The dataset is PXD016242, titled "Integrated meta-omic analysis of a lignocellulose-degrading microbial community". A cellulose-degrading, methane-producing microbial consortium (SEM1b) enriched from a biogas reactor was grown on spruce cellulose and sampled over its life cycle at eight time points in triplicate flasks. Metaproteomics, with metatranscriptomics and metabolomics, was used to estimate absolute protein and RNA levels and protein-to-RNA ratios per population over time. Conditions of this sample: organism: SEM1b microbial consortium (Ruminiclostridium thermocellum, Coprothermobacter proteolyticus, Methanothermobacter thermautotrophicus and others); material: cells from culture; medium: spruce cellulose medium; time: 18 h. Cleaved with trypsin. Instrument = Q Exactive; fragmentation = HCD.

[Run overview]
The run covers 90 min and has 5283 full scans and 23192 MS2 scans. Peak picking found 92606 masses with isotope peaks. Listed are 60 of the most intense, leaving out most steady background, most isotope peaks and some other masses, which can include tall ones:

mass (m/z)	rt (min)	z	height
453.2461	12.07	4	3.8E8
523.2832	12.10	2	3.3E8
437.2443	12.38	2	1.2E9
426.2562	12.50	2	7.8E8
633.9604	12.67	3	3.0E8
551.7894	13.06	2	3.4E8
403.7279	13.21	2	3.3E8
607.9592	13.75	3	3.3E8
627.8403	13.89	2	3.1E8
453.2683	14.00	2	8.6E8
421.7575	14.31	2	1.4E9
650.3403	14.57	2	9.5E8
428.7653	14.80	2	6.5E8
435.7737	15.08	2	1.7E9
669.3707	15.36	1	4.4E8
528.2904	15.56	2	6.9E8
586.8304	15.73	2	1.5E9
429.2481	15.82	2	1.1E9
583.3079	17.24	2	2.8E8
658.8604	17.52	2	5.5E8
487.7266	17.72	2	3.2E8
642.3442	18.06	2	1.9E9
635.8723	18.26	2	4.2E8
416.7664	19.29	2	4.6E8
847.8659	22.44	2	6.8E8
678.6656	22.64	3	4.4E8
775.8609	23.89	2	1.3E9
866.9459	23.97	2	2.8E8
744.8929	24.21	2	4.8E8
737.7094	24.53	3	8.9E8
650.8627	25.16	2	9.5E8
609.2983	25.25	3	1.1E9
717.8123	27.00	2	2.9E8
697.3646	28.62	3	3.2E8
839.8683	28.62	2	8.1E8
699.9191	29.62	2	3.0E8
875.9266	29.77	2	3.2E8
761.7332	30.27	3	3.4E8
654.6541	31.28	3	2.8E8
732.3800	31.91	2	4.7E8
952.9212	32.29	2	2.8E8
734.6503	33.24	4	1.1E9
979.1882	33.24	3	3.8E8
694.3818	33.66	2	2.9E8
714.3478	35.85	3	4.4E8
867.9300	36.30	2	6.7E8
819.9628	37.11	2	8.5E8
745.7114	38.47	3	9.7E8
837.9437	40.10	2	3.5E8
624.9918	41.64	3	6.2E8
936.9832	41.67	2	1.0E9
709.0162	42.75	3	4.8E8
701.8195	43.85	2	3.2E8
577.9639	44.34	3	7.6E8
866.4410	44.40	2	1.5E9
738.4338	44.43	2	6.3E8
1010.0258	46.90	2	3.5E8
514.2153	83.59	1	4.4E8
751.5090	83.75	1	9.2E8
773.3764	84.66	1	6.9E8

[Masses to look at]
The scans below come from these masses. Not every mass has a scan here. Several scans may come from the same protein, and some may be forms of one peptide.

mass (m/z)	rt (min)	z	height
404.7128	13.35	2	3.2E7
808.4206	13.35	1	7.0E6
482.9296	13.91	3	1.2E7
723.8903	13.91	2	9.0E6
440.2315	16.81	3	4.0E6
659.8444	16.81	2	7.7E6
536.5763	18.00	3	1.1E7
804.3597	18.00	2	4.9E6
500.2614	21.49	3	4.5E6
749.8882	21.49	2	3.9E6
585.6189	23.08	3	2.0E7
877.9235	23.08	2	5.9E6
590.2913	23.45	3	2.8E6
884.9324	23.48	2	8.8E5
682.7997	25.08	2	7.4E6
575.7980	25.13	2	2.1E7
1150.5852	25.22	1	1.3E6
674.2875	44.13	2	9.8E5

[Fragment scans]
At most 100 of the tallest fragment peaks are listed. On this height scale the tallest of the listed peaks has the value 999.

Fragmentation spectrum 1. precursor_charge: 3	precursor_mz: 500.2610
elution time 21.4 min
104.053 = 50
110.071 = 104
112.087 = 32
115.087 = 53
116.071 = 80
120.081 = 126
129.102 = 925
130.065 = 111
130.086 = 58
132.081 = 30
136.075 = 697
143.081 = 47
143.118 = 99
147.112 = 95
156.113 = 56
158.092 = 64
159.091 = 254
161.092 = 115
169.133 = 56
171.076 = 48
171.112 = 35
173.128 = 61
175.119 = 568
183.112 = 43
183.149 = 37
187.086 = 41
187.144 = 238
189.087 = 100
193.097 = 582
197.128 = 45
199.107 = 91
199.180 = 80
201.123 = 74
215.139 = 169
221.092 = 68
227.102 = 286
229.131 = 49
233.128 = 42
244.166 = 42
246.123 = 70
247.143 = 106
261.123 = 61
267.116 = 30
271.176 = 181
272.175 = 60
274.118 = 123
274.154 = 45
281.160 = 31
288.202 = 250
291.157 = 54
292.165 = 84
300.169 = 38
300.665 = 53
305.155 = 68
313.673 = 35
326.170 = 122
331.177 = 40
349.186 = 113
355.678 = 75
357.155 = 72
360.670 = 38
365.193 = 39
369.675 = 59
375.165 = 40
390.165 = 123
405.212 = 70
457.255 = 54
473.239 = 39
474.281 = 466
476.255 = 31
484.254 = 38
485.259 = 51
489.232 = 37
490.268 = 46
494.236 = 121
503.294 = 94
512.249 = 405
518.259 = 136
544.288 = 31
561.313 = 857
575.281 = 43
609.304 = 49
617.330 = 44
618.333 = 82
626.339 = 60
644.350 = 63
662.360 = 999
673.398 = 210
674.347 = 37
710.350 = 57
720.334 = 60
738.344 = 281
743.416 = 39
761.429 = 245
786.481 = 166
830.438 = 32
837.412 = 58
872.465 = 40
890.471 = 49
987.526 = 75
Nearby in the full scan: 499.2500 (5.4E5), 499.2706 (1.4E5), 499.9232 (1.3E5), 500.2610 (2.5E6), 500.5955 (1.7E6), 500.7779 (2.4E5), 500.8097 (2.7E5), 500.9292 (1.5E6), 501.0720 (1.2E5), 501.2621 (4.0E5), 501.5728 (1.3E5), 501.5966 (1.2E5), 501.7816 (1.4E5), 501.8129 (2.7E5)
Proposed sequence: GYKYPEVTSWIR
Match confidence: 99%
Protein: Pyruvate carboxyltransferase (Cthe_3157, A3DK73, Acetivibrio thermocellus)
Peak annotations:
- y1, 175.119
- y2, 288.202
- y3, 474.281
- y4, 561.313
- y4++, 281.160
- y5, 662.360
- y6, 761.429
- y7, 890.471
- y8, 987.526
- b2, 221.092
- b3, 349.186
- b4, 512.249
- b5, 609.304
- b5++, 305.155
- b6, 738.344
- b6++, 369.675
- b7, 837.412
- y1-NH3, 158.092
- y2-NH3, 271.176
- y3-NH3, 457.255
- y3-NH3++, 229.131
- y4-NH3, 544.288
- y5-H2O, 644.350
- y6-H2O, 743.416
- y7-H2O, 872.465
- y8-H2O++, 485.259
- b3-H2O, 331.177
- b4-H2O, 494.236
- b6-H2O, 720.334
- b6-H2O++, 360.670
- a2, 193.097
- a4, 484.254
- a6, 710.350
- internal-TS-CO, 161.092
- internal-TS-H2O, 171.076
- internal-VT-CO, 173.128
- internal-VT-H2O, 183.112
- internal-TS, 189.087
- internal-PE-CO, 199.107
- internal-VT, 201.123
- internal-PE, 227.102
- internal-YP-CO, 233.128
- internal-SW-CO, 246.123
- internal-YP, 261.123
- internal-WI-CO, 272.175
- internal-SW, 274.118
- internal-YK, 292.165
- internal-WI, 300.169
- internal-PEV, 326.170
- internal-TSW-H2O, 357.155
- internal-TSW, 375.165
- internal-YPE, 390.165
- internal-YPEV, 489.232
- internal-KYPE, 518.259
- imm R-NH3, 112.087
- imm Y, 136.075
- imm W, 159.091

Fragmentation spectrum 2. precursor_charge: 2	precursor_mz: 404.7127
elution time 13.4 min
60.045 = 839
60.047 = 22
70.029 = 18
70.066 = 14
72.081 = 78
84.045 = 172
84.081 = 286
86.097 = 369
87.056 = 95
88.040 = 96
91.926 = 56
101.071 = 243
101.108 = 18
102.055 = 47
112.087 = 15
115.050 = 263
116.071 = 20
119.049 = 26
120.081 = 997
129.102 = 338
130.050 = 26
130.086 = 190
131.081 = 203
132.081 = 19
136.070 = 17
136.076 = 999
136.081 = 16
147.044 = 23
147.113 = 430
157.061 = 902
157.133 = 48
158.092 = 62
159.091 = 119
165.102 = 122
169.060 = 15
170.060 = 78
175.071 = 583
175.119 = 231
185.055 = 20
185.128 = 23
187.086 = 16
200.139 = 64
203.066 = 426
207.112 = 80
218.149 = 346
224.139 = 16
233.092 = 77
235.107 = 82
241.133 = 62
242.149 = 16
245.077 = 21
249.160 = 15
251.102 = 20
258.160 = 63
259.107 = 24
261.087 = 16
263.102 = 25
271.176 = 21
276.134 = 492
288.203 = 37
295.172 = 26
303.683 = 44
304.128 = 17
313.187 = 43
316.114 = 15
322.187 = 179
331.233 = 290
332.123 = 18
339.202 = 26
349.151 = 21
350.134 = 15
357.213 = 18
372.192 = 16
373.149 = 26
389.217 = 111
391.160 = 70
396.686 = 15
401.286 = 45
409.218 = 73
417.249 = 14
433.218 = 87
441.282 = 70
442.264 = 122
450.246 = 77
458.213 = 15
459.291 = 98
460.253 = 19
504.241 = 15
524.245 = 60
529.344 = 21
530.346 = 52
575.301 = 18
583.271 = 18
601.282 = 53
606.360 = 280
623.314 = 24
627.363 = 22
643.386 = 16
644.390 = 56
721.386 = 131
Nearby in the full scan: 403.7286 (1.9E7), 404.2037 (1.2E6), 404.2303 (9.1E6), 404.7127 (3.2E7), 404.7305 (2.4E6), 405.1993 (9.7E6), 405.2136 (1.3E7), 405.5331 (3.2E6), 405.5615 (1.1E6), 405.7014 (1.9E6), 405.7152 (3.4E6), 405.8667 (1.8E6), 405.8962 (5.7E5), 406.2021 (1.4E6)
Proposed sequence: SDFQLAK
Match confidence: 99%
Protein: Pyruvate carboxyltransferase (Cthe_3157, A3DK73, Acetivibrio thermocellus)
Peak annotations:
- y1, 147.113
- y2, 218.149
- y3, 331.233
- y4, 459.291
- y5, 606.360
- y5++, 303.683
- y6, 721.386
- b2, 203.066
- b3, 350.134
- y1-H2O, 129.102
- y1-NH3, 130.086
- y2-H2O, 200.139
- y4-H2O, 441.282
- y4-NH3, 442.264
- y5-NH3++, 295.172
- b2-H2O, 185.055
- b3-H2O, 332.123
- a1, 60.045
- a2, 175.071
- internal-LA-CO, 157.133
- internal-LA, 185.128
- internal-DF-CO, 235.107
- internal-QL, 242.149
- internal-DF, 263.102
- internal-FQ, 276.134
- internal-QLA, 313.187
- internal-FQL, 389.217
- internal-DFQ, 391.160
- internal-FQLA, 460.253
- internal-DFQL, 504.241
- imm Q-NH3, 84.045
- imm K-NH3, 84.081
- imm L/I, 86.097
- imm D, 88.040
- imm Q, 101.071
- imm K, 101.108
- imm F, 120.081

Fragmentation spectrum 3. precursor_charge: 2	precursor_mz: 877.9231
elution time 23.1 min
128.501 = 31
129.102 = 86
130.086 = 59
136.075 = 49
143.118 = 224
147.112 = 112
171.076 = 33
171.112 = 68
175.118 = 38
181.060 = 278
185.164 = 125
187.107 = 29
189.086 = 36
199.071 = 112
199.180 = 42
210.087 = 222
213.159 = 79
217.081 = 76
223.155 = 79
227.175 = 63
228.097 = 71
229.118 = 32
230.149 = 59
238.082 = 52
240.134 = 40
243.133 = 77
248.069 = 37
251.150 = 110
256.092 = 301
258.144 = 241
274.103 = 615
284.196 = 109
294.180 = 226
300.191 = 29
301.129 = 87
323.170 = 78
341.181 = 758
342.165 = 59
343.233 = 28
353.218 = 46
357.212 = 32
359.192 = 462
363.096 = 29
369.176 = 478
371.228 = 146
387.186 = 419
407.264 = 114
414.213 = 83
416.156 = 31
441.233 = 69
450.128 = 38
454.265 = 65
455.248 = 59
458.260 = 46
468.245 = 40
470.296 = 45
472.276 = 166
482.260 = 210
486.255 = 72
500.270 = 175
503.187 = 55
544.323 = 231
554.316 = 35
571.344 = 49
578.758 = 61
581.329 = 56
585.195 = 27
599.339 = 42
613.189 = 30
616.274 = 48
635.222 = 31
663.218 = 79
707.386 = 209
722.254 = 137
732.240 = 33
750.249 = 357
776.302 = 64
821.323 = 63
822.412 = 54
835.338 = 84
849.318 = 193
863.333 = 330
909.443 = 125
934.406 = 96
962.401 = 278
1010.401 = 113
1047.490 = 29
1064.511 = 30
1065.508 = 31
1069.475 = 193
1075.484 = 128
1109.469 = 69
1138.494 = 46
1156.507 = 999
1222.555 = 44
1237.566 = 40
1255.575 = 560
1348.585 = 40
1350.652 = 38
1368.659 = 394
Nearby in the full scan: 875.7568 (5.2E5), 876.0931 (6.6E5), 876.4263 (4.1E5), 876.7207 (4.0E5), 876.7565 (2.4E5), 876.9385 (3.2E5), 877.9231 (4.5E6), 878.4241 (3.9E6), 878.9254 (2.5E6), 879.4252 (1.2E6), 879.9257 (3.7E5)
Proposed sequence: ESGILVSC(+57.02)SDYHIFK
Match confidence: 99%
Protein: Pyruvate carboxyltransferase (Cthe_3157, A3DK73, Acetivibrio thermocellus)
Peak annotations:
- y1, 147.112
- y2, 294.180
- y3, 407.264
- y4, 544.323
- y5, 707.386
- y6, 822.412
- y7, 909.443
- y8, 1069.475
- y9, 1156.507
- y9++, 578.758
- y10, 1255.575
- y11, 1368.659
- b2, 217.081
- b3, 274.103
- b4, 387.186
- b5, 500.270
- b6, 599.339
- b12, 1348.585
- y1-H2O, 129.102
- y1-NH3, 130.086
- y9-H2O, 1138.494
- y10-H2O, 1237.566
- y11-H2O, 1350.652
- b2-H2O, 199.071
- b3-H2O, 256.092
- b4-H2O, 369.176
- b5-H2O, 482.260
- b6-H2O, 581.329
- a2, 189.086
- a4, 359.192
- a5, 472.276
- a6, 571.344
- internal-GI-CO, 143.118
- internal-GI, 171.112
- internal-LV-CO, 185.164
- internal-VS, 187.107
- internal-IL-CO, 199.180
- internal-LV, 213.159
- internal-HI-CO, 223.155
- internal-IL, 227.175
- internal-SGI-H2O, 240.134
- internal-SC(+57.02), 248.069
- internal-HI, 251.150
- internal-SGI, 258.144
- internal-GIL, 284.196
- internal-LVS, 300.191
- internal-YH, 301.129
- internal-C(+57.02)SD, 363.096
- internal-SGIL, 371.228
- internal-YHI, 414.213
- internal-DYH, 416.156
- internal-SC(+57.02)SD, 450.128
- internal-SDYH, 503.187
- imm Y, 136.075

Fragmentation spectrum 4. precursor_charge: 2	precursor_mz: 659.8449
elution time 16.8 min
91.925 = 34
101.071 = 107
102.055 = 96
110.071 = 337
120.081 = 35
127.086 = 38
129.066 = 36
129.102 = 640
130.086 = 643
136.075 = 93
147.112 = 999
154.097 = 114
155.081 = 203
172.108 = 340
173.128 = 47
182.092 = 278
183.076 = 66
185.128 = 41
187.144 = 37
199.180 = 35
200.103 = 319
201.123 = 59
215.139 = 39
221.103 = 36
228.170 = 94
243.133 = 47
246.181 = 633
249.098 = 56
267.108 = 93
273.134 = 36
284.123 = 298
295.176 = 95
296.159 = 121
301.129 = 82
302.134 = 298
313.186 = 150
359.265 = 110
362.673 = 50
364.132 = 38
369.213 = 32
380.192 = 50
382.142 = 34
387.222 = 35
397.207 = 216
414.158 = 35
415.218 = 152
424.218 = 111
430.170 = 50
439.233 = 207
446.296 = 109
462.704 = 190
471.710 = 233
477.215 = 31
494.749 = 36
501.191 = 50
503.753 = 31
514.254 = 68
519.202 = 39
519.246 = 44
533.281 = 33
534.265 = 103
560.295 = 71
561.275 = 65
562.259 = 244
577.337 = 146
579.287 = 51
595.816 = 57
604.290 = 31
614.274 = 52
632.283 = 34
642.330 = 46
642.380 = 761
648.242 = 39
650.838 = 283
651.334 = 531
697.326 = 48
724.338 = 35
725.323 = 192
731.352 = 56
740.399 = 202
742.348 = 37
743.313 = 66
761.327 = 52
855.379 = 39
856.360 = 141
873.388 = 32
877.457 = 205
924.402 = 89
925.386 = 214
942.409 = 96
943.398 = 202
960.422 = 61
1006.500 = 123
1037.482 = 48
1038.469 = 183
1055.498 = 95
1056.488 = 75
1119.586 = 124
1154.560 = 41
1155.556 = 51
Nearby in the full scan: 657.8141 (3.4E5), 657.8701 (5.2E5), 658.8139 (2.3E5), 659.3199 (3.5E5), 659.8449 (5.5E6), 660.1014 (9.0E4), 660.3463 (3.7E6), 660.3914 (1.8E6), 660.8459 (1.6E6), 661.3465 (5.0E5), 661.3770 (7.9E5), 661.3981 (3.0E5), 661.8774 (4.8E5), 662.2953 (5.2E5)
Proposed sequence: QALEHYMSIVK
Match confidence: 99%
Protein: Pyruvate carboxyltransferase (Cthe_3157, A3DK73, Acetivibrio thermocellus)
Peak annotations:
- y1, 147.112
- y2, 246.181
- y3, 359.265
- y4, 446.296
- y5, 577.337
- y6, 740.399
- y7, 877.457
- y7++, 439.233
- y8, 1006.500
- y8++, 503.753
- y9, 1119.586
- y9++, 560.295
- y10++, 595.816
- b2, 200.103
- b3, 313.186
- b5, 579.287
- b6, 742.348
- b7, 873.388
- b8, 960.422
- y1-H2O, 129.102
- y1-NH3, 130.086
- y2-H2O, 228.170
- y8-H2O++, 494.749
- b2-H2O, 182.092
- b2-NH3, 183.076
- b3-H2O, 295.176
- b3-NH3, 296.159
- b4-H2O, 424.218
- b5-H2O, 561.275
- b5-NH3, 562.259
- b6-H2O, 724.338
- b6-NH3, 725.323
- b6-H2O++, 362.673
- b7-H2O, 855.379
- b7-NH3, 856.360
- b8-H2O, 942.409
- b8-NH3, 943.398
- b8-H2O++, 471.710
- b9-H2O, 1055.498
- b9-NH3, 1056.488
- b10-H2O, 1154.560
- b10-NH3, 1155.556
- a1, 101.071
- a2, 172.108
- precursor-H2O++, 650.838
- precursor-NH3++, 651.334
- internal-SI-CO, 173.128
- internal-AL, 185.128
- internal-SI, 201.123
- internal-LE-CO, 215.139
- internal-LE, 243.133
- internal-EH-H2O, 249.098
- internal-EH, 267.108
- internal-HY-CO, 273.134
- internal-HY, 301.129
- internal-YMS-H2O, 364.132
- internal-LEH, 380.192
- internal-YMS, 382.142
- internal-EHY, 430.170
- internal-HYMS, 519.202
- imm E, 102.055
- imm H, 110.071
- imm Y, 136.075

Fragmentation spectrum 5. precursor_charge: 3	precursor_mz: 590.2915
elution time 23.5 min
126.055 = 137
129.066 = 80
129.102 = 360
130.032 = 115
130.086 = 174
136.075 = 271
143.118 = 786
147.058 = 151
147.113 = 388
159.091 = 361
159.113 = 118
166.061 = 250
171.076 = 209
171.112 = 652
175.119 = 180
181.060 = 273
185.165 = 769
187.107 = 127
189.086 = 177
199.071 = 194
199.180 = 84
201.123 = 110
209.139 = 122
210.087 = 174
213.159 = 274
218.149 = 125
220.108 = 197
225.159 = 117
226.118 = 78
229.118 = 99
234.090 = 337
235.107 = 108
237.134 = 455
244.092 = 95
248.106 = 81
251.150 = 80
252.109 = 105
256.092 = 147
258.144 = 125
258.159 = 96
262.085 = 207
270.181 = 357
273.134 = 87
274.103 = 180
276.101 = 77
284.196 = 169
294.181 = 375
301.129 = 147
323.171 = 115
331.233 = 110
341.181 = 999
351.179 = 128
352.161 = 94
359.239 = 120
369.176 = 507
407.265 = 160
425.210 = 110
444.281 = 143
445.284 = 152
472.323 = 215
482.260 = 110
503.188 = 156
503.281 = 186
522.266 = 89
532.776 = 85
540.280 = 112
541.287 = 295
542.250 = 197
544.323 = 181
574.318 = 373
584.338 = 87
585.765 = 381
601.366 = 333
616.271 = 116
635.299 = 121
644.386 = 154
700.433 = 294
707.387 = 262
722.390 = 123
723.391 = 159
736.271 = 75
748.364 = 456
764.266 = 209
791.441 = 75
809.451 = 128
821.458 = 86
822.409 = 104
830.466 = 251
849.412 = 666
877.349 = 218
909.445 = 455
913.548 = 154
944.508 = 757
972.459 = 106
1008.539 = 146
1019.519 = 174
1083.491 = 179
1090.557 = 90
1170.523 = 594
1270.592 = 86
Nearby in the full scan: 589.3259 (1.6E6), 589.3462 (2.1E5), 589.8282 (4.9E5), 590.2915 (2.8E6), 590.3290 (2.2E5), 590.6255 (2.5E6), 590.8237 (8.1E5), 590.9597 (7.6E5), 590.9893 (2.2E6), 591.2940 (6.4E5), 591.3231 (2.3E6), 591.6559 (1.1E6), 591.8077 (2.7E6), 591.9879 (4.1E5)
Against scan 3, the neutral mass is about 14.02 Da heavier. Shared peaks include that scan's b3, y1, y2, y3, y4, y5, y6 and y7. Shifted by that mass, divided by the ion's charge: scan 3's y8 to 1083.491, y9 to 1170.523, y9++ to 585.765.
Proposed sequence: ESGILVSC(+71.04)SDYHIFK
Match confidence: 90%
Protein: Pyruvate carboxyltransferase (Cthe_3157, A3DK73, Acetivibrio thermocellus)
Peak annotations:
- y1, 147.113
- y2, 294.181
- y3, 407.265
- y4, 544.323
- y5, 707.387
- y6, 822.409
- y7, 909.445
- y8, 1083.491
- y8++, 542.250
- y9, 1170.523
- y9++, 585.765
- y10++, 635.299
- b3, 274.103
- y1-H2O, 129.102
- y1-NH3, 130.086
- b2-H2O, 199.071
- b3-H2O, 256.092
- b4-H2O, 369.176
- b5-H2O, 482.260
- a2, 189.086
- internal-SGI, 258.144
- internal-GIL, 284.196
- internal-SDYH, 503.188
- imm Y, 136.075

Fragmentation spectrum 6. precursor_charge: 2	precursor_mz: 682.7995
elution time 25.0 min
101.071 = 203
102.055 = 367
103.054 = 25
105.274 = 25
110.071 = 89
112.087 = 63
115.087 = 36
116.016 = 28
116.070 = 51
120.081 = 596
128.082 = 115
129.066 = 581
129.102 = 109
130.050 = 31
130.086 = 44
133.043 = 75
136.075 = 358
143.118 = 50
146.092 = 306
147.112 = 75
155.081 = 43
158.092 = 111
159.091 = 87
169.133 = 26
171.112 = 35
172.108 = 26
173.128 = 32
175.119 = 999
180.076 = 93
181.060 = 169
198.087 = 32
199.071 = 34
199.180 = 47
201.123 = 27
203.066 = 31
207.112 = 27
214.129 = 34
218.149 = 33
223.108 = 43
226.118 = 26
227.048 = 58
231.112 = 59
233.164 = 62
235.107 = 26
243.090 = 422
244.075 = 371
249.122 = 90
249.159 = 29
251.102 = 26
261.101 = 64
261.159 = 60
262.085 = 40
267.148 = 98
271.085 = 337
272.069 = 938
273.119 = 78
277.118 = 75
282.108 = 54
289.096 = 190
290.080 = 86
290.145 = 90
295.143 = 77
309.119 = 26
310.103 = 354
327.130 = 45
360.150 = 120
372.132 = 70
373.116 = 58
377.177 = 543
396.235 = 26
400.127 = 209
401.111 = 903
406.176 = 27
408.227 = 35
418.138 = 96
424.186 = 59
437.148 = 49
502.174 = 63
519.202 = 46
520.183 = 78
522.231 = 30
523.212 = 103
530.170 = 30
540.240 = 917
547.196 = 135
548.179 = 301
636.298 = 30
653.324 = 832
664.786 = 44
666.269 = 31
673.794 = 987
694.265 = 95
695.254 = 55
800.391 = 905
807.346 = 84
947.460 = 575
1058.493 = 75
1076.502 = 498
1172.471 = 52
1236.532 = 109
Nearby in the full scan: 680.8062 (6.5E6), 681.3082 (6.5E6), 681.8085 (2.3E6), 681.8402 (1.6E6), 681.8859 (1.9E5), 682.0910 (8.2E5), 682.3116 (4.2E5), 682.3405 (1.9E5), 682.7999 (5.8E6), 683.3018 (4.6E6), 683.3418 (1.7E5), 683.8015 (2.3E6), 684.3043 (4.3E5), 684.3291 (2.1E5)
Proposed sequence: QC(+57.02)EFFLYSDR
Match confidence: 99%
Protein: Pyruvate carboxyltransferase (Cthe_3157, A3DK73, Acetivibrio thermocellus)
Peak annotations:
- y1, 175.119
- y2, 290.145
- y3, 377.177
- y4, 540.240
- y5, 653.324
- y6, 800.391
- y7, 947.460
- y8, 1076.502
- y9, 1236.532
- b2, 289.096
- b3, 418.138
- y1-NH3, 158.092
- y2-NH3, 273.119
- y3-NH3, 360.150
- y4-H2O, 522.231
- y4-NH3, 523.212
- y5-NH3, 636.298
- y8-H2O, 1058.493
- b2-H2O, 271.085
- b2-NH3, 272.069
- b3-H2O, 400.127
- b3-NH3, 401.111
- b4-H2O, 547.196
- b4-NH3, 548.179
- b5-H2O, 694.265
- b5-NH3, 695.254
- b6-H2O, 807.346
- b9-H2O, 1172.471
- a1, 101.071
- a2, 261.101
- precursor-H2O++, 673.794
- internal-SD, 203.066
- internal-YS-CO, 223.108
- internal-FL-CO, 233.164
- internal-EF-CO, 249.122
- internal-YS, 251.102
- internal-FL, 261.159
- internal-C(+57.02)E-CO, 262.085
- internal-FF-CO, 267.148
- internal-EF, 277.118
- internal-C(+57.02)E, 290.080
- internal-FF, 295.143
- internal-EFF-H2O, 406.176
- internal-FFL, 408.227
- internal-EFF, 424.186
- internal-C(+57.02)EF, 437.148
- imm E, 102.055
- imm R-NH3, 112.087
- imm F, 120.081
- imm C(cam), 133.043
- imm Y, 136.075

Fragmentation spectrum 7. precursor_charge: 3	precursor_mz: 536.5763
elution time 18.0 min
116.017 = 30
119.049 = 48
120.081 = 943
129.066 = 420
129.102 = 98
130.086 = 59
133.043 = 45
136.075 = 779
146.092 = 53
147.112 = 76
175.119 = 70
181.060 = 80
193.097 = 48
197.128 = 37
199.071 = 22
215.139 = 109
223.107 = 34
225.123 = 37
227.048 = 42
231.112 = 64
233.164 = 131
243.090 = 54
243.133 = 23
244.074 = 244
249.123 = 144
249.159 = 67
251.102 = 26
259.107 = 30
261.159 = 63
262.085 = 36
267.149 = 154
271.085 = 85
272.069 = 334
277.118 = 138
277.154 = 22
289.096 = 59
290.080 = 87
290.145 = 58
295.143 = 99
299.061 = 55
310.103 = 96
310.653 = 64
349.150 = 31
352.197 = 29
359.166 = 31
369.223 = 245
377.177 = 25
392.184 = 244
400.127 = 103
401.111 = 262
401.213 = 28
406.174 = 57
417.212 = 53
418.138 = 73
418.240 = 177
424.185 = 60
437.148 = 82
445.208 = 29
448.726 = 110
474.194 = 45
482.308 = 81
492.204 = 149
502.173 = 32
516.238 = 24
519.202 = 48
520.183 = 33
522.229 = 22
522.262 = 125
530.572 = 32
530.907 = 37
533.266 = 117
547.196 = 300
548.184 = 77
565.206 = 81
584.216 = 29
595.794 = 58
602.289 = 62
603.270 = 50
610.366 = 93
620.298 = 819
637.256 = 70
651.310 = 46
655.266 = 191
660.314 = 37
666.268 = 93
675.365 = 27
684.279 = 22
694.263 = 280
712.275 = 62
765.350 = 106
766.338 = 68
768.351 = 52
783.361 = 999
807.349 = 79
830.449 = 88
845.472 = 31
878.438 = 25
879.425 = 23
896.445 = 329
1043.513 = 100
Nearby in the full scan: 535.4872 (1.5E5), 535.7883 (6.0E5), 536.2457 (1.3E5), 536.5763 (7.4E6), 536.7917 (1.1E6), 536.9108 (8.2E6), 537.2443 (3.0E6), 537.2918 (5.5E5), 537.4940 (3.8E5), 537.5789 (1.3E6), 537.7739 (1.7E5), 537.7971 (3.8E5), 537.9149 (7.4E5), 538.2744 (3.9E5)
Against scan 6, the neutral mass is about 243.12 Da heavier. Recurring here: that scan's b2 and b3. Shifted by that mass: that scan's y1 to 418.240 (y3 here), y2 to 533.266 (y4 here), y3 to 620.298 (y5 here), y4 to 783.361 (y6 here), y5 to 896.445 (y7 here).
Proposed sequence: QC(+57.02)EFFLYSDRDK
Match confidence: 99%
Protein: Pyruvate carboxyltransferase (Cthe_3157, A3DK73, Acetivibrio thermocellus)
Peak annotations:
- y1, 147.112
- y3, 418.240
- y4, 533.266
- y5, 620.298
- y5++, 310.653
- y6, 783.361
- y6++, 392.184
- y7, 896.445
- y7++, 448.726
- y8, 1043.513
- y8++, 522.262
- y9++, 595.794
- y10++, 660.314
- b2, 289.096
- b3, 418.138
- b4, 565.206
- b5, 712.275
- y1-H2O, 129.102
- y1-NH3, 130.086
- y3-NH3, 401.213
- y4-NH3, 516.238
- y5-H2O, 602.289
- y5-NH3, 603.270
- y6-H2O, 765.350
- y6-NH3, 766.338
- y7-H2O, 878.438
- y7-NH3, 879.425
- y10-H2O++, 651.310
- b2-H2O, 271.085
- b2-NH3, 272.069
- b3-H2O, 400.127
- b3-NH3, 401.111
- b4-H2O, 547.196
- b4-NH3, 548.184
- b5-H2O, 694.263
- b6-H2O, 807.349
- a5, 684.279
- precursor-H2O+++, 530.572
- internal-YS-CO, 223.107
- internal-FL-CO, 233.164
- internal-EF-CO, 249.123
- internal-LY-CO, 249.159
- internal-YS, 251.102
- internal-EF-H2O, 259.107
- internal-FL, 261.159
- internal-C(+57.02)E-CO, 262.085
- internal-FF-CO, 267.149
- internal-EF, 277.118
- internal-LY, 277.154
- internal-C(+57.02)E, 290.080
- internal-FF, 295.143
- internal-SDR, 359.166
- internal-EFF-H2O, 406.174
- internal-EFF, 424.185
- internal-C(+57.02)EF, 437.148
- internal-SDRD, 474.194
- internal-YSDR, 522.229
- internal-C(+57.02)EFF, 584.216
- imm F, 120.081
- imm C(cam), 133.043
- imm Y, 136.075
- precursor-H2O+++ 13C, 530.907

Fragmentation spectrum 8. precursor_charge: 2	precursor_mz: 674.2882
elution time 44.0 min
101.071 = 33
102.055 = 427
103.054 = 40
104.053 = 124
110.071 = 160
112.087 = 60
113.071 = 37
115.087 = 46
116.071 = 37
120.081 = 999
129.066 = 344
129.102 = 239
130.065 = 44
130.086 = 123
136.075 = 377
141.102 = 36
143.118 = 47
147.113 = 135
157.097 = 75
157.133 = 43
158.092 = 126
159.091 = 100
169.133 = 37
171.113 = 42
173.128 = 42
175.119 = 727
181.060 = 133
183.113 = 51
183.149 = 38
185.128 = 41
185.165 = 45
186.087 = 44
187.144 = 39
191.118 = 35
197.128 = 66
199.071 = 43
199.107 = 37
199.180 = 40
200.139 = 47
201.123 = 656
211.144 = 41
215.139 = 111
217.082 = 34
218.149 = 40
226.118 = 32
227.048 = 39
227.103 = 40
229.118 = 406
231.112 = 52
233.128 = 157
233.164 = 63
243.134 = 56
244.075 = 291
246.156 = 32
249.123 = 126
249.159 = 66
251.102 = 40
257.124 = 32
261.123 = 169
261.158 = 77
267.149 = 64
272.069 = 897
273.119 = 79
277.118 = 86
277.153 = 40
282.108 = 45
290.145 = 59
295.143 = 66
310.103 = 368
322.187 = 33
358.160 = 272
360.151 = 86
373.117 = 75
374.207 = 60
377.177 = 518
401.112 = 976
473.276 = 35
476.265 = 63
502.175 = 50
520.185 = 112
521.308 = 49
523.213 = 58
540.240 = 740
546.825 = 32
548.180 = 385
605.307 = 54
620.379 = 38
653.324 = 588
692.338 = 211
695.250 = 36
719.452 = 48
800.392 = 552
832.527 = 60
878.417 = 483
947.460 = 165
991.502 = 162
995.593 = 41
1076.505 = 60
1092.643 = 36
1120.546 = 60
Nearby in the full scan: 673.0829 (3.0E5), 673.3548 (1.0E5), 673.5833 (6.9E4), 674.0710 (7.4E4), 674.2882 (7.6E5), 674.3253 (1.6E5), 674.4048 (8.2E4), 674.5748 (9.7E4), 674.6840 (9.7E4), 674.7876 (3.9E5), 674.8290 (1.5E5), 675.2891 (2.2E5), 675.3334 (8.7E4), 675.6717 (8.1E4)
Relative to scan 6, the neutral mass is about 17.02 Da lighter. Shared peaks include that scan's y1, y2, y3, y4, y5, y6, y7 and y8. Moved by the same mass: that scan's b2 to 272.069, b3 to 401.112.
Proposed sequence: (-17.03)-QC(+57.02)EFFLYSDR
Match confidence: 99%
Protein: Pyruvate carboxyltransferase (Cthe_3157, A3DK73, Acetivibrio thermocellus)
Peak annotations:
- y1, 175.119
- y2, 290.145
- y3, 377.177
- y4, 540.240
- y5, 653.324
- y6, 800.392
- y7, 947.460
- y8, 1076.505
- b2, 272.069
- b3, 401.112
- b4, 548.180
- b5, 695.250
- y1-NH3, 158.092
- y2-NH3, 273.119
- y3-NH3, 360.151
- y4-NH3, 523.213
- a2, 244.075
- a3, 373.117
- a4, 520.185
- internal-FL-CO, 233.164
- internal-EF-CO, 249.123
- internal-LY-CO, 249.159
- internal-YS, 251.102
- internal-FL, 261.158
- internal-FF-CO, 267.149
- internal-EF, 277.118
- internal-LY, 277.153
- internal-FF, 295.143
- imm Q, 101.071
- imm E, 102.055
- imm R-NH3, 112.087
- imm F, 120.081
- imm Y, 136.075

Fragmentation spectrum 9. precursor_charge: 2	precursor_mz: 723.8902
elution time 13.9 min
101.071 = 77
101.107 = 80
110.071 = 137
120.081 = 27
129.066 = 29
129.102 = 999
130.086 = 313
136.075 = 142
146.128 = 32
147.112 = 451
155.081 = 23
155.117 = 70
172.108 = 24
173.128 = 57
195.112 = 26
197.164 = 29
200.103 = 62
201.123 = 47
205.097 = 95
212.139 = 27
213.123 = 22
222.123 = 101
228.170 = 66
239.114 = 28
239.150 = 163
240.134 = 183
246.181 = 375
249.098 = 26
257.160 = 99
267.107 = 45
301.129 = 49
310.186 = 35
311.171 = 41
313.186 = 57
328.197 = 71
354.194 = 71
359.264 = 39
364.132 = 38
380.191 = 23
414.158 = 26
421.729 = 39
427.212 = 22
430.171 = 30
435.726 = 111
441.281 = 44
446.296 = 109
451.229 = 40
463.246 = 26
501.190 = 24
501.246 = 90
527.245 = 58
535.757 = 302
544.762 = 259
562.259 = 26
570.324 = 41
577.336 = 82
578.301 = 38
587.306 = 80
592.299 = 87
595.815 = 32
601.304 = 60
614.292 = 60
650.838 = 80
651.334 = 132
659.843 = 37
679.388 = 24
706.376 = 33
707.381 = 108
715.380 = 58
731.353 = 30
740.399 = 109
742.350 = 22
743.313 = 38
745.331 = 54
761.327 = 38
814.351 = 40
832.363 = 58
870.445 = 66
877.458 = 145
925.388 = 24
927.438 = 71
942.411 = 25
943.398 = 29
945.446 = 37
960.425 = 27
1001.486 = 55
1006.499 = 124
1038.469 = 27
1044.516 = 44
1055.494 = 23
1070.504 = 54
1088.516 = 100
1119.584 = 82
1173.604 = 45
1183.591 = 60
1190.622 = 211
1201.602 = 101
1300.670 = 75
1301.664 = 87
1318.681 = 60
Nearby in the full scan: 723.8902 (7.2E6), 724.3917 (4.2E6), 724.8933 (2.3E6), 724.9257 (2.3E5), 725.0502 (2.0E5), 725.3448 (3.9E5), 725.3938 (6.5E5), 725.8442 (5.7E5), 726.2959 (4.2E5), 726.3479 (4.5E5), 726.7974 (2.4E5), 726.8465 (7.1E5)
Against scan 4, this peptide measures about 128.09 Da heavier. The peaks in common include scan 4's y3, y4, y5, y6, y7, y8, y9 and y10++. Moved by the same mass: scan 4's b2 to 328.197 (b3 here), b3 to 441.281 (b4 here), b5 to 707.381 (b6 here), b6 to 870.445 (b7 here), b7 to 1001.486 (b8 here).
Proposed sequence: KQALEHYMSIVK
Match confidence: 99%
Protein: Pyruvate carboxyltransferase (Cthe_3157, A3DK73, Acetivibrio thermocellus)
Peak annotations:
- y1, 147.112
- y2, 246.181
- y3, 359.264
- y4, 446.296
- y5, 577.336
- y6, 740.399
- y7, 877.458
- y8, 1006.499
- y9, 1119.584
- y10, 1190.622
- y10++, 595.815
- y11, 1318.681
- y11++, 659.843
- b2, 257.160
- b3, 328.197
- b4, 441.281
- b5, 570.324
- b6, 707.381
- b6++, 354.194
- b7, 870.445
- b7++, 435.726
- b8, 1001.486
- b8++, 501.246
- b9, 1088.516
- b9++, 544.762
- b10, 1201.602
- b10++, 601.304
- b11, 1300.670
- b11++, 650.838
- y1-H2O, 129.102
- y1-NH3, 130.086
- y2-H2O, 228.170
- y10-NH3, 1173.604
- y10-NH3++, 587.306
- y11-NH3, 1301.664
- y11-NH3++, 651.334
- b2-H2O, 239.150
- b2-NH3, 240.134
- b3-H2O, 310.186
- b3-NH3, 311.171
- b7-NH3++, 427.212
- b9-H2O, 1070.504
- b9-H2O++, 535.757
- b10-H2O, 1183.591
- b10-H2O++, 592.299
- a1, 101.107
- a6, 679.388
- precursor-NH3++, 715.380
- internal-QA-CO, 172.108
- internal-SI-CO, 173.128
- internal-QA, 200.103
- internal-SI, 201.123
- internal-EH-CO, 239.114
- internal-EH-H2O, 249.098
- internal-EH, 267.107
- internal-HY, 301.129
- internal-QAL, 313.186
- internal-LEH, 380.191
- internal-EHY, 430.171
- internal-ALEH, 451.229
- imm Q, 101.071
- imm H, 110.071
- imm Y, 136.075

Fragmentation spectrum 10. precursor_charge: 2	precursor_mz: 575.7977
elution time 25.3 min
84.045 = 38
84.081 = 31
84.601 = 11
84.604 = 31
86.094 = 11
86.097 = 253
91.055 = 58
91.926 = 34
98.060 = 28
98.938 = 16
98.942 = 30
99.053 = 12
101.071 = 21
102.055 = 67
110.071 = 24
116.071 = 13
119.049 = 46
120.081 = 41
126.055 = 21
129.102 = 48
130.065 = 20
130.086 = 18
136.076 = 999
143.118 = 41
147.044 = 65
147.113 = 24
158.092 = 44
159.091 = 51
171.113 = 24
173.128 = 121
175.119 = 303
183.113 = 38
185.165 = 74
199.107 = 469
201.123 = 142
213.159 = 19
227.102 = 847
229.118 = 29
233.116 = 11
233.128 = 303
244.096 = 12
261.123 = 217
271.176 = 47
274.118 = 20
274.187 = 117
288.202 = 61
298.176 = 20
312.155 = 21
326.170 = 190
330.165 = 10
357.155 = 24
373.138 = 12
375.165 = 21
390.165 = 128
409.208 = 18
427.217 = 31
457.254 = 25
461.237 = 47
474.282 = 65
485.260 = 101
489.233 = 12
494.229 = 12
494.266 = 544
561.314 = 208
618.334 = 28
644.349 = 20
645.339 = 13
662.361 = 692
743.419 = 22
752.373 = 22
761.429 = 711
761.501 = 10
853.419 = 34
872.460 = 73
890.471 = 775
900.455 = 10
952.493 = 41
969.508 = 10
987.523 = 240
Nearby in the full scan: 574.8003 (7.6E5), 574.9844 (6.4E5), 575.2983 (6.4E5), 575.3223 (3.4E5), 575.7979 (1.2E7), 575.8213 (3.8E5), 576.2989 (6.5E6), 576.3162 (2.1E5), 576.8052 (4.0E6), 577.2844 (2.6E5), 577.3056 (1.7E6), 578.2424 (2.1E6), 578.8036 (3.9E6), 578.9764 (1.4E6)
Relative to scan 1, the neutral mass is about 348.18 Da lighter. The peaks in common include scan 1's y1, y2, y3, y4, y5, y6, y7 and y8. Moved by the same mass: that scan's b5 to 261.123 (b2 here), b6 to 390.165 (b3 here), b7 to 489.233 (b4 here).
Proposed sequence: YPEVTSWIR
Match confidence: 99%
Protein: Pyruvate carboxyltransferase (Cthe_3157, A3DK73, Acetivibrio thermocellus)
Peak annotations:
- y1, 175.119
- y2, 288.202
- y3, 474.282
- y4, 561.314
- y5, 662.361
- y6, 761.429
- y7, 890.471
- y8, 987.523
- y8++, 494.266
- b2, 261.123
- b3, 390.165
- b4, 489.233
- y1-NH3, 158.092
- y2-NH3, 271.176
- y3-NH3, 457.254
- y5-H2O, 644.349
- y5-NH3, 645.339
- y6-H2O, 743.419
- y7-H2O, 872.460
- y8-H2O, 969.508
- y8-H2O++, 485.260
- a2, 233.128
- a4, 461.237
- internal-VT-CO, 173.128
- internal-VT-H2O, 183.113
- internal-PE-CO, 199.107
- internal-VT, 201.123
- internal-PE, 227.102
- internal-EV, 229.118
- internal-SW, 274.118
- internal-EVT-H2O, 312.155
- internal-PEV, 326.170
- internal-EVT, 330.165
- internal-TSW-H2O, 357.155
- internal-TSW, 375.165
- internal-PEVT, 427.217
- imm E-H2O, 84.045
- imm L/I, 86.097
- imm E, 102.055
- imm Y, 136.076
- imm W, 159.091

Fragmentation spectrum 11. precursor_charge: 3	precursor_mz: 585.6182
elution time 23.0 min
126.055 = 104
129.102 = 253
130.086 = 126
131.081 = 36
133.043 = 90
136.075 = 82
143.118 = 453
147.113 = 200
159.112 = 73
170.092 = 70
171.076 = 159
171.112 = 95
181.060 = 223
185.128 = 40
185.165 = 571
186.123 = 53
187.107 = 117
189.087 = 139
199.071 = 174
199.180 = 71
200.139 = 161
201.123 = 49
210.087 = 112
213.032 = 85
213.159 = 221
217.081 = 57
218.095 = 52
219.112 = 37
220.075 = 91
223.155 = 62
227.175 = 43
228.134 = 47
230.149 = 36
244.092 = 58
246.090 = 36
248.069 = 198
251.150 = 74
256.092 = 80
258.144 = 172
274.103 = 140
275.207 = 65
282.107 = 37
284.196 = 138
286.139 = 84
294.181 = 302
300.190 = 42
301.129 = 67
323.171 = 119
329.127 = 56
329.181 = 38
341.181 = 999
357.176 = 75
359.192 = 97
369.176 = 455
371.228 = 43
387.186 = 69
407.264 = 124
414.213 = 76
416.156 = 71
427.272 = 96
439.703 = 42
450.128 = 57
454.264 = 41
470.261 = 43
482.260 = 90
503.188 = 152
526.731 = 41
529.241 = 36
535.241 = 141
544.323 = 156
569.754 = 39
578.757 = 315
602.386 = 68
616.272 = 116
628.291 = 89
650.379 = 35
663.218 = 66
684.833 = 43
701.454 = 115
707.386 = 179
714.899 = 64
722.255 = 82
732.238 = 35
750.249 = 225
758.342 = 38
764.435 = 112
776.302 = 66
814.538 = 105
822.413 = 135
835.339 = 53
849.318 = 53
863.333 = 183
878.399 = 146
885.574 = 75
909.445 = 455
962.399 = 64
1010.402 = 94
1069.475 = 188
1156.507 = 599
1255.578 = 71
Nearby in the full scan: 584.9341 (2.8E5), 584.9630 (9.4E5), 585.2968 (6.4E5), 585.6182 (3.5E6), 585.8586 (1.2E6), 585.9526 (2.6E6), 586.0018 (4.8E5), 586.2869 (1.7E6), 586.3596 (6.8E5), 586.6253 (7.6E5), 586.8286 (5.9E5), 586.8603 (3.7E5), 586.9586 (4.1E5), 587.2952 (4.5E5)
Same neutral mass as scan 3, at another charge and at about the same time. Shared peaks include scan 3's y4, y5, y6, y7, y8, y9, y9++ and y10.
Proposed sequence: ESGILVSC(+57.02)SDYHIFK
Match confidence: 99%
Protein: Pyruvate carboxyltransferase (Cthe_3157, A3DK73, Acetivibrio thermocellus)
Peak annotations:
- y1, 147.113
- y2, 294.181
- y3, 407.264
- y4, 544.323
- y5, 707.386
- y6, 822.413
- y7, 909.445
- y8, 1069.475
- y8++, 535.241
- y9, 1156.507
- y9++, 578.757
- y10, 1255.578
- y10++, 628.291
- y11++, 684.833
- b2, 217.081
- b3, 274.103
- b4, 387.186
- y1-H2O, 129.102
- y1-NH3, 130.086
- y8-NH3++, 526.731
- y9-H2O++, 569.754
- b2-H2O, 199.071
- b3-H2O, 256.092
- b4-H2O, 369.176
- b5-H2O, 482.260
- a2, 189.087
- a4, 359.192
- internal-SGI, 258.144
- internal-GIL, 284.196
- internal-LVS, 300.190
- internal-SGIL, 371.228
- internal-YHI, 414.213
- internal-DYH, 416.156
- internal-SC(+57.02)SD, 450.128
- internal-SDYH, 503.188
- internal-DYHI, 529.241
- imm C(cam), 133.043
- imm Y, 136.075

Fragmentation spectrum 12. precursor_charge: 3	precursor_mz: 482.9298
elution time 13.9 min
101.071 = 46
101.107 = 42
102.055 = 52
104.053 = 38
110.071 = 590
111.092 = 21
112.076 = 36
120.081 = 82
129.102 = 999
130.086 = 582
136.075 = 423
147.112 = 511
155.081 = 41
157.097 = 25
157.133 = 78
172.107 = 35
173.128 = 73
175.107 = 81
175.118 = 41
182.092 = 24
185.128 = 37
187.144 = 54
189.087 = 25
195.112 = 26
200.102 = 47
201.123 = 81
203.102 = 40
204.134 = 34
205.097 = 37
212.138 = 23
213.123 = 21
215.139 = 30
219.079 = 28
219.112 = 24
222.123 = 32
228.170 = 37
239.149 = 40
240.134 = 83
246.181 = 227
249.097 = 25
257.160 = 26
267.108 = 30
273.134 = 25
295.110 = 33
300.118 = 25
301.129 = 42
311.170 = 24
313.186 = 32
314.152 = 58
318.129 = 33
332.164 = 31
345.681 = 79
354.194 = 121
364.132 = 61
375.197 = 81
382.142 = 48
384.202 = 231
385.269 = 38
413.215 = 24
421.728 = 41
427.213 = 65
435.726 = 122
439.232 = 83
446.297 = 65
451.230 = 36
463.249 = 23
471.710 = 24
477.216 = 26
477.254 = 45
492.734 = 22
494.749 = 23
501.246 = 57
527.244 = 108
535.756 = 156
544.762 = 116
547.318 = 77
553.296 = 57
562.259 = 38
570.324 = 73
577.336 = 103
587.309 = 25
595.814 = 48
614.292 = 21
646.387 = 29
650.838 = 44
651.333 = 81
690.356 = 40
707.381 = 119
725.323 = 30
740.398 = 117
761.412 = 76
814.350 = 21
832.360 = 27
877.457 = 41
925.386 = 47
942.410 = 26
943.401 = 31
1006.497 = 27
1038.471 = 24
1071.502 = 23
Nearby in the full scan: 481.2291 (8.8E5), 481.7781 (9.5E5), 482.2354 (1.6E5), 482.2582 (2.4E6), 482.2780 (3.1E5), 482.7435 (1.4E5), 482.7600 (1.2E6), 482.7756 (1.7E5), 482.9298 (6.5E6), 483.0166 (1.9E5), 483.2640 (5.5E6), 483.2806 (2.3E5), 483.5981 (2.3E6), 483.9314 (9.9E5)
Same neutral mass as scan 9, at another charge and at about the same time. The peaks in common include scan 9's y1, y2, y4, y5, y6, y7, y8 and y10++.
Proposed sequence: KQALEHYMSIVK
Match confidence: 99%
Protein: Pyruvate carboxyltransferase (Cthe_3157, A3DK73, Acetivibrio thermocellus)
Peak annotations:
- y1, 147.112
- y2, 246.181
- y4, 446.297
- y5, 577.336
- y6, 740.398
- y7, 877.457
- y7++, 439.232
- y8, 1006.497
- y10++, 595.814
- b2, 257.160
- b5, 570.324
- b6, 707.381
- b6++, 354.194
- b7++, 435.726
- b8++, 501.246
- b9++, 544.762
- b11++, 650.838
- y1-H2O, 129.102
- y1-NH3, 130.086
- y2-H2O, 228.170
- y4-NH3++, 215.139
- y8-H2O++, 494.749
- y11-NH3++, 651.333
- b2-H2O, 239.149
- b2-NH3, 240.134
- b2-H2O++, 120.081
- b3-NH3, 311.170
- b4-H2O++, 212.138
- b5-NH3, 553.296
- b6-NH3, 690.356
- b6-NH3++, 345.681
- b7-NH3++, 427.213
- b8-NH3++, 492.734
- b9-H2O++, 535.756
- a1, 101.107
- precursor-NH3+++, 477.254
- internal-AL-CO, 157.133
- internal-QA-CO, 172.107
- internal-SI-CO, 173.128
- internal-AL, 185.128
- internal-QA, 200.102
- internal-SI, 201.123
- internal-MS, 219.079
- internal-EH-H2O, 249.097
- internal-EH, 267.108
- internal-HY-CO, 273.134
- internal-YM, 295.110
- internal-HY, 301.129
- internal-QAL, 313.186
- internal-MSI-H2O, 314.152
- internal-MSI, 332.164
- internal-YMS-H2O, 364.132
- internal-YMS, 382.142
- internal-ALEH, 451.230
- imm Q, 101.071
- imm E, 102.055
- imm M, 104.053
- imm H, 110.071
- imm Y, 136.075

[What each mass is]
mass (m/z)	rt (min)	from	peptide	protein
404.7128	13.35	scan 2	SDFQLAK	Pyruvate carboxyltransferase (A3DK73)
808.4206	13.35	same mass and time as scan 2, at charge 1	SDFQLAK	Pyruvate carboxyltransferase (A3DK73)
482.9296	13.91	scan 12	KQALEHYMSIVK	Pyruvate carboxyltransferase (A3DK73)
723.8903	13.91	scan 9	KQALEHYMSIVK	Pyruvate carboxyltransferase (A3DK73)
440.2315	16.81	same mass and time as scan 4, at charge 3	QALEHYMSIVK	Pyruvate carboxyltransferase (A3DK73)
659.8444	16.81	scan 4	QALEHYMSIVK	Pyruvate carboxyltransferase (A3DK73)
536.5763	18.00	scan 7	QC(+57.02)EFFLYSDRDK	Pyruvate carboxyltransferase (A3DK73)
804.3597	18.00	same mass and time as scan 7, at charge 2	QC(+57.02)EFFLYSDRDK	Pyruvate carboxyltransferase (A3DK73)
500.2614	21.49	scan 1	GYKYPEVTSWIR	Pyruvate carboxyltransferase (A3DK73)
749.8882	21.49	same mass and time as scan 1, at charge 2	GYKYPEVTSWIR	Pyruvate carboxyltransferase (A3DK73)
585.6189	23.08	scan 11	ESGILVSC(+57.02)SDYHIFK	Pyruvate carboxyltransferase (A3DK73)
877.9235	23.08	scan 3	ESGILVSC(+57.02)SDYHIFK	Pyruvate carboxyltransferase (A3DK73)
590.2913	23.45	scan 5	ESGILVSC(+71.04)SDYHIFK	Pyruvate carboxyltransferase (A3DK73)
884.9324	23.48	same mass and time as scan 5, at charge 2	ESGILVSC(+71.04)SDYHIFK	Pyruvate carboxyltransferase (A3DK73)
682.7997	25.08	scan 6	QC(+57.02)EFFLYSDR	Pyruvate carboxyltransferase (A3DK73)
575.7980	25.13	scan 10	YPEVTSWIR	Pyruvate carboxyltransferase (A3DK73)
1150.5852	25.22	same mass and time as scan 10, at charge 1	YPEVTSWIR	Pyruvate carboxyltransferase (A3DK73)
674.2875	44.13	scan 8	(-17.03)-QC(+57.02)EFFLYSDR	Pyruvate carboxyltransferase (A3DK73)

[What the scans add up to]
- Scans 1, 2, 3, 4, 5, 6, 7, 8, 9, 10, 11 and 12: 8 peptides of Pyruvate carboxyltransferase (Cthe_3157, A3DK73, Acetivibrio thermocellus). These scans cover residues 97-108, 118-129, 133-139, 145-159 and 166-177 of its 459 residues.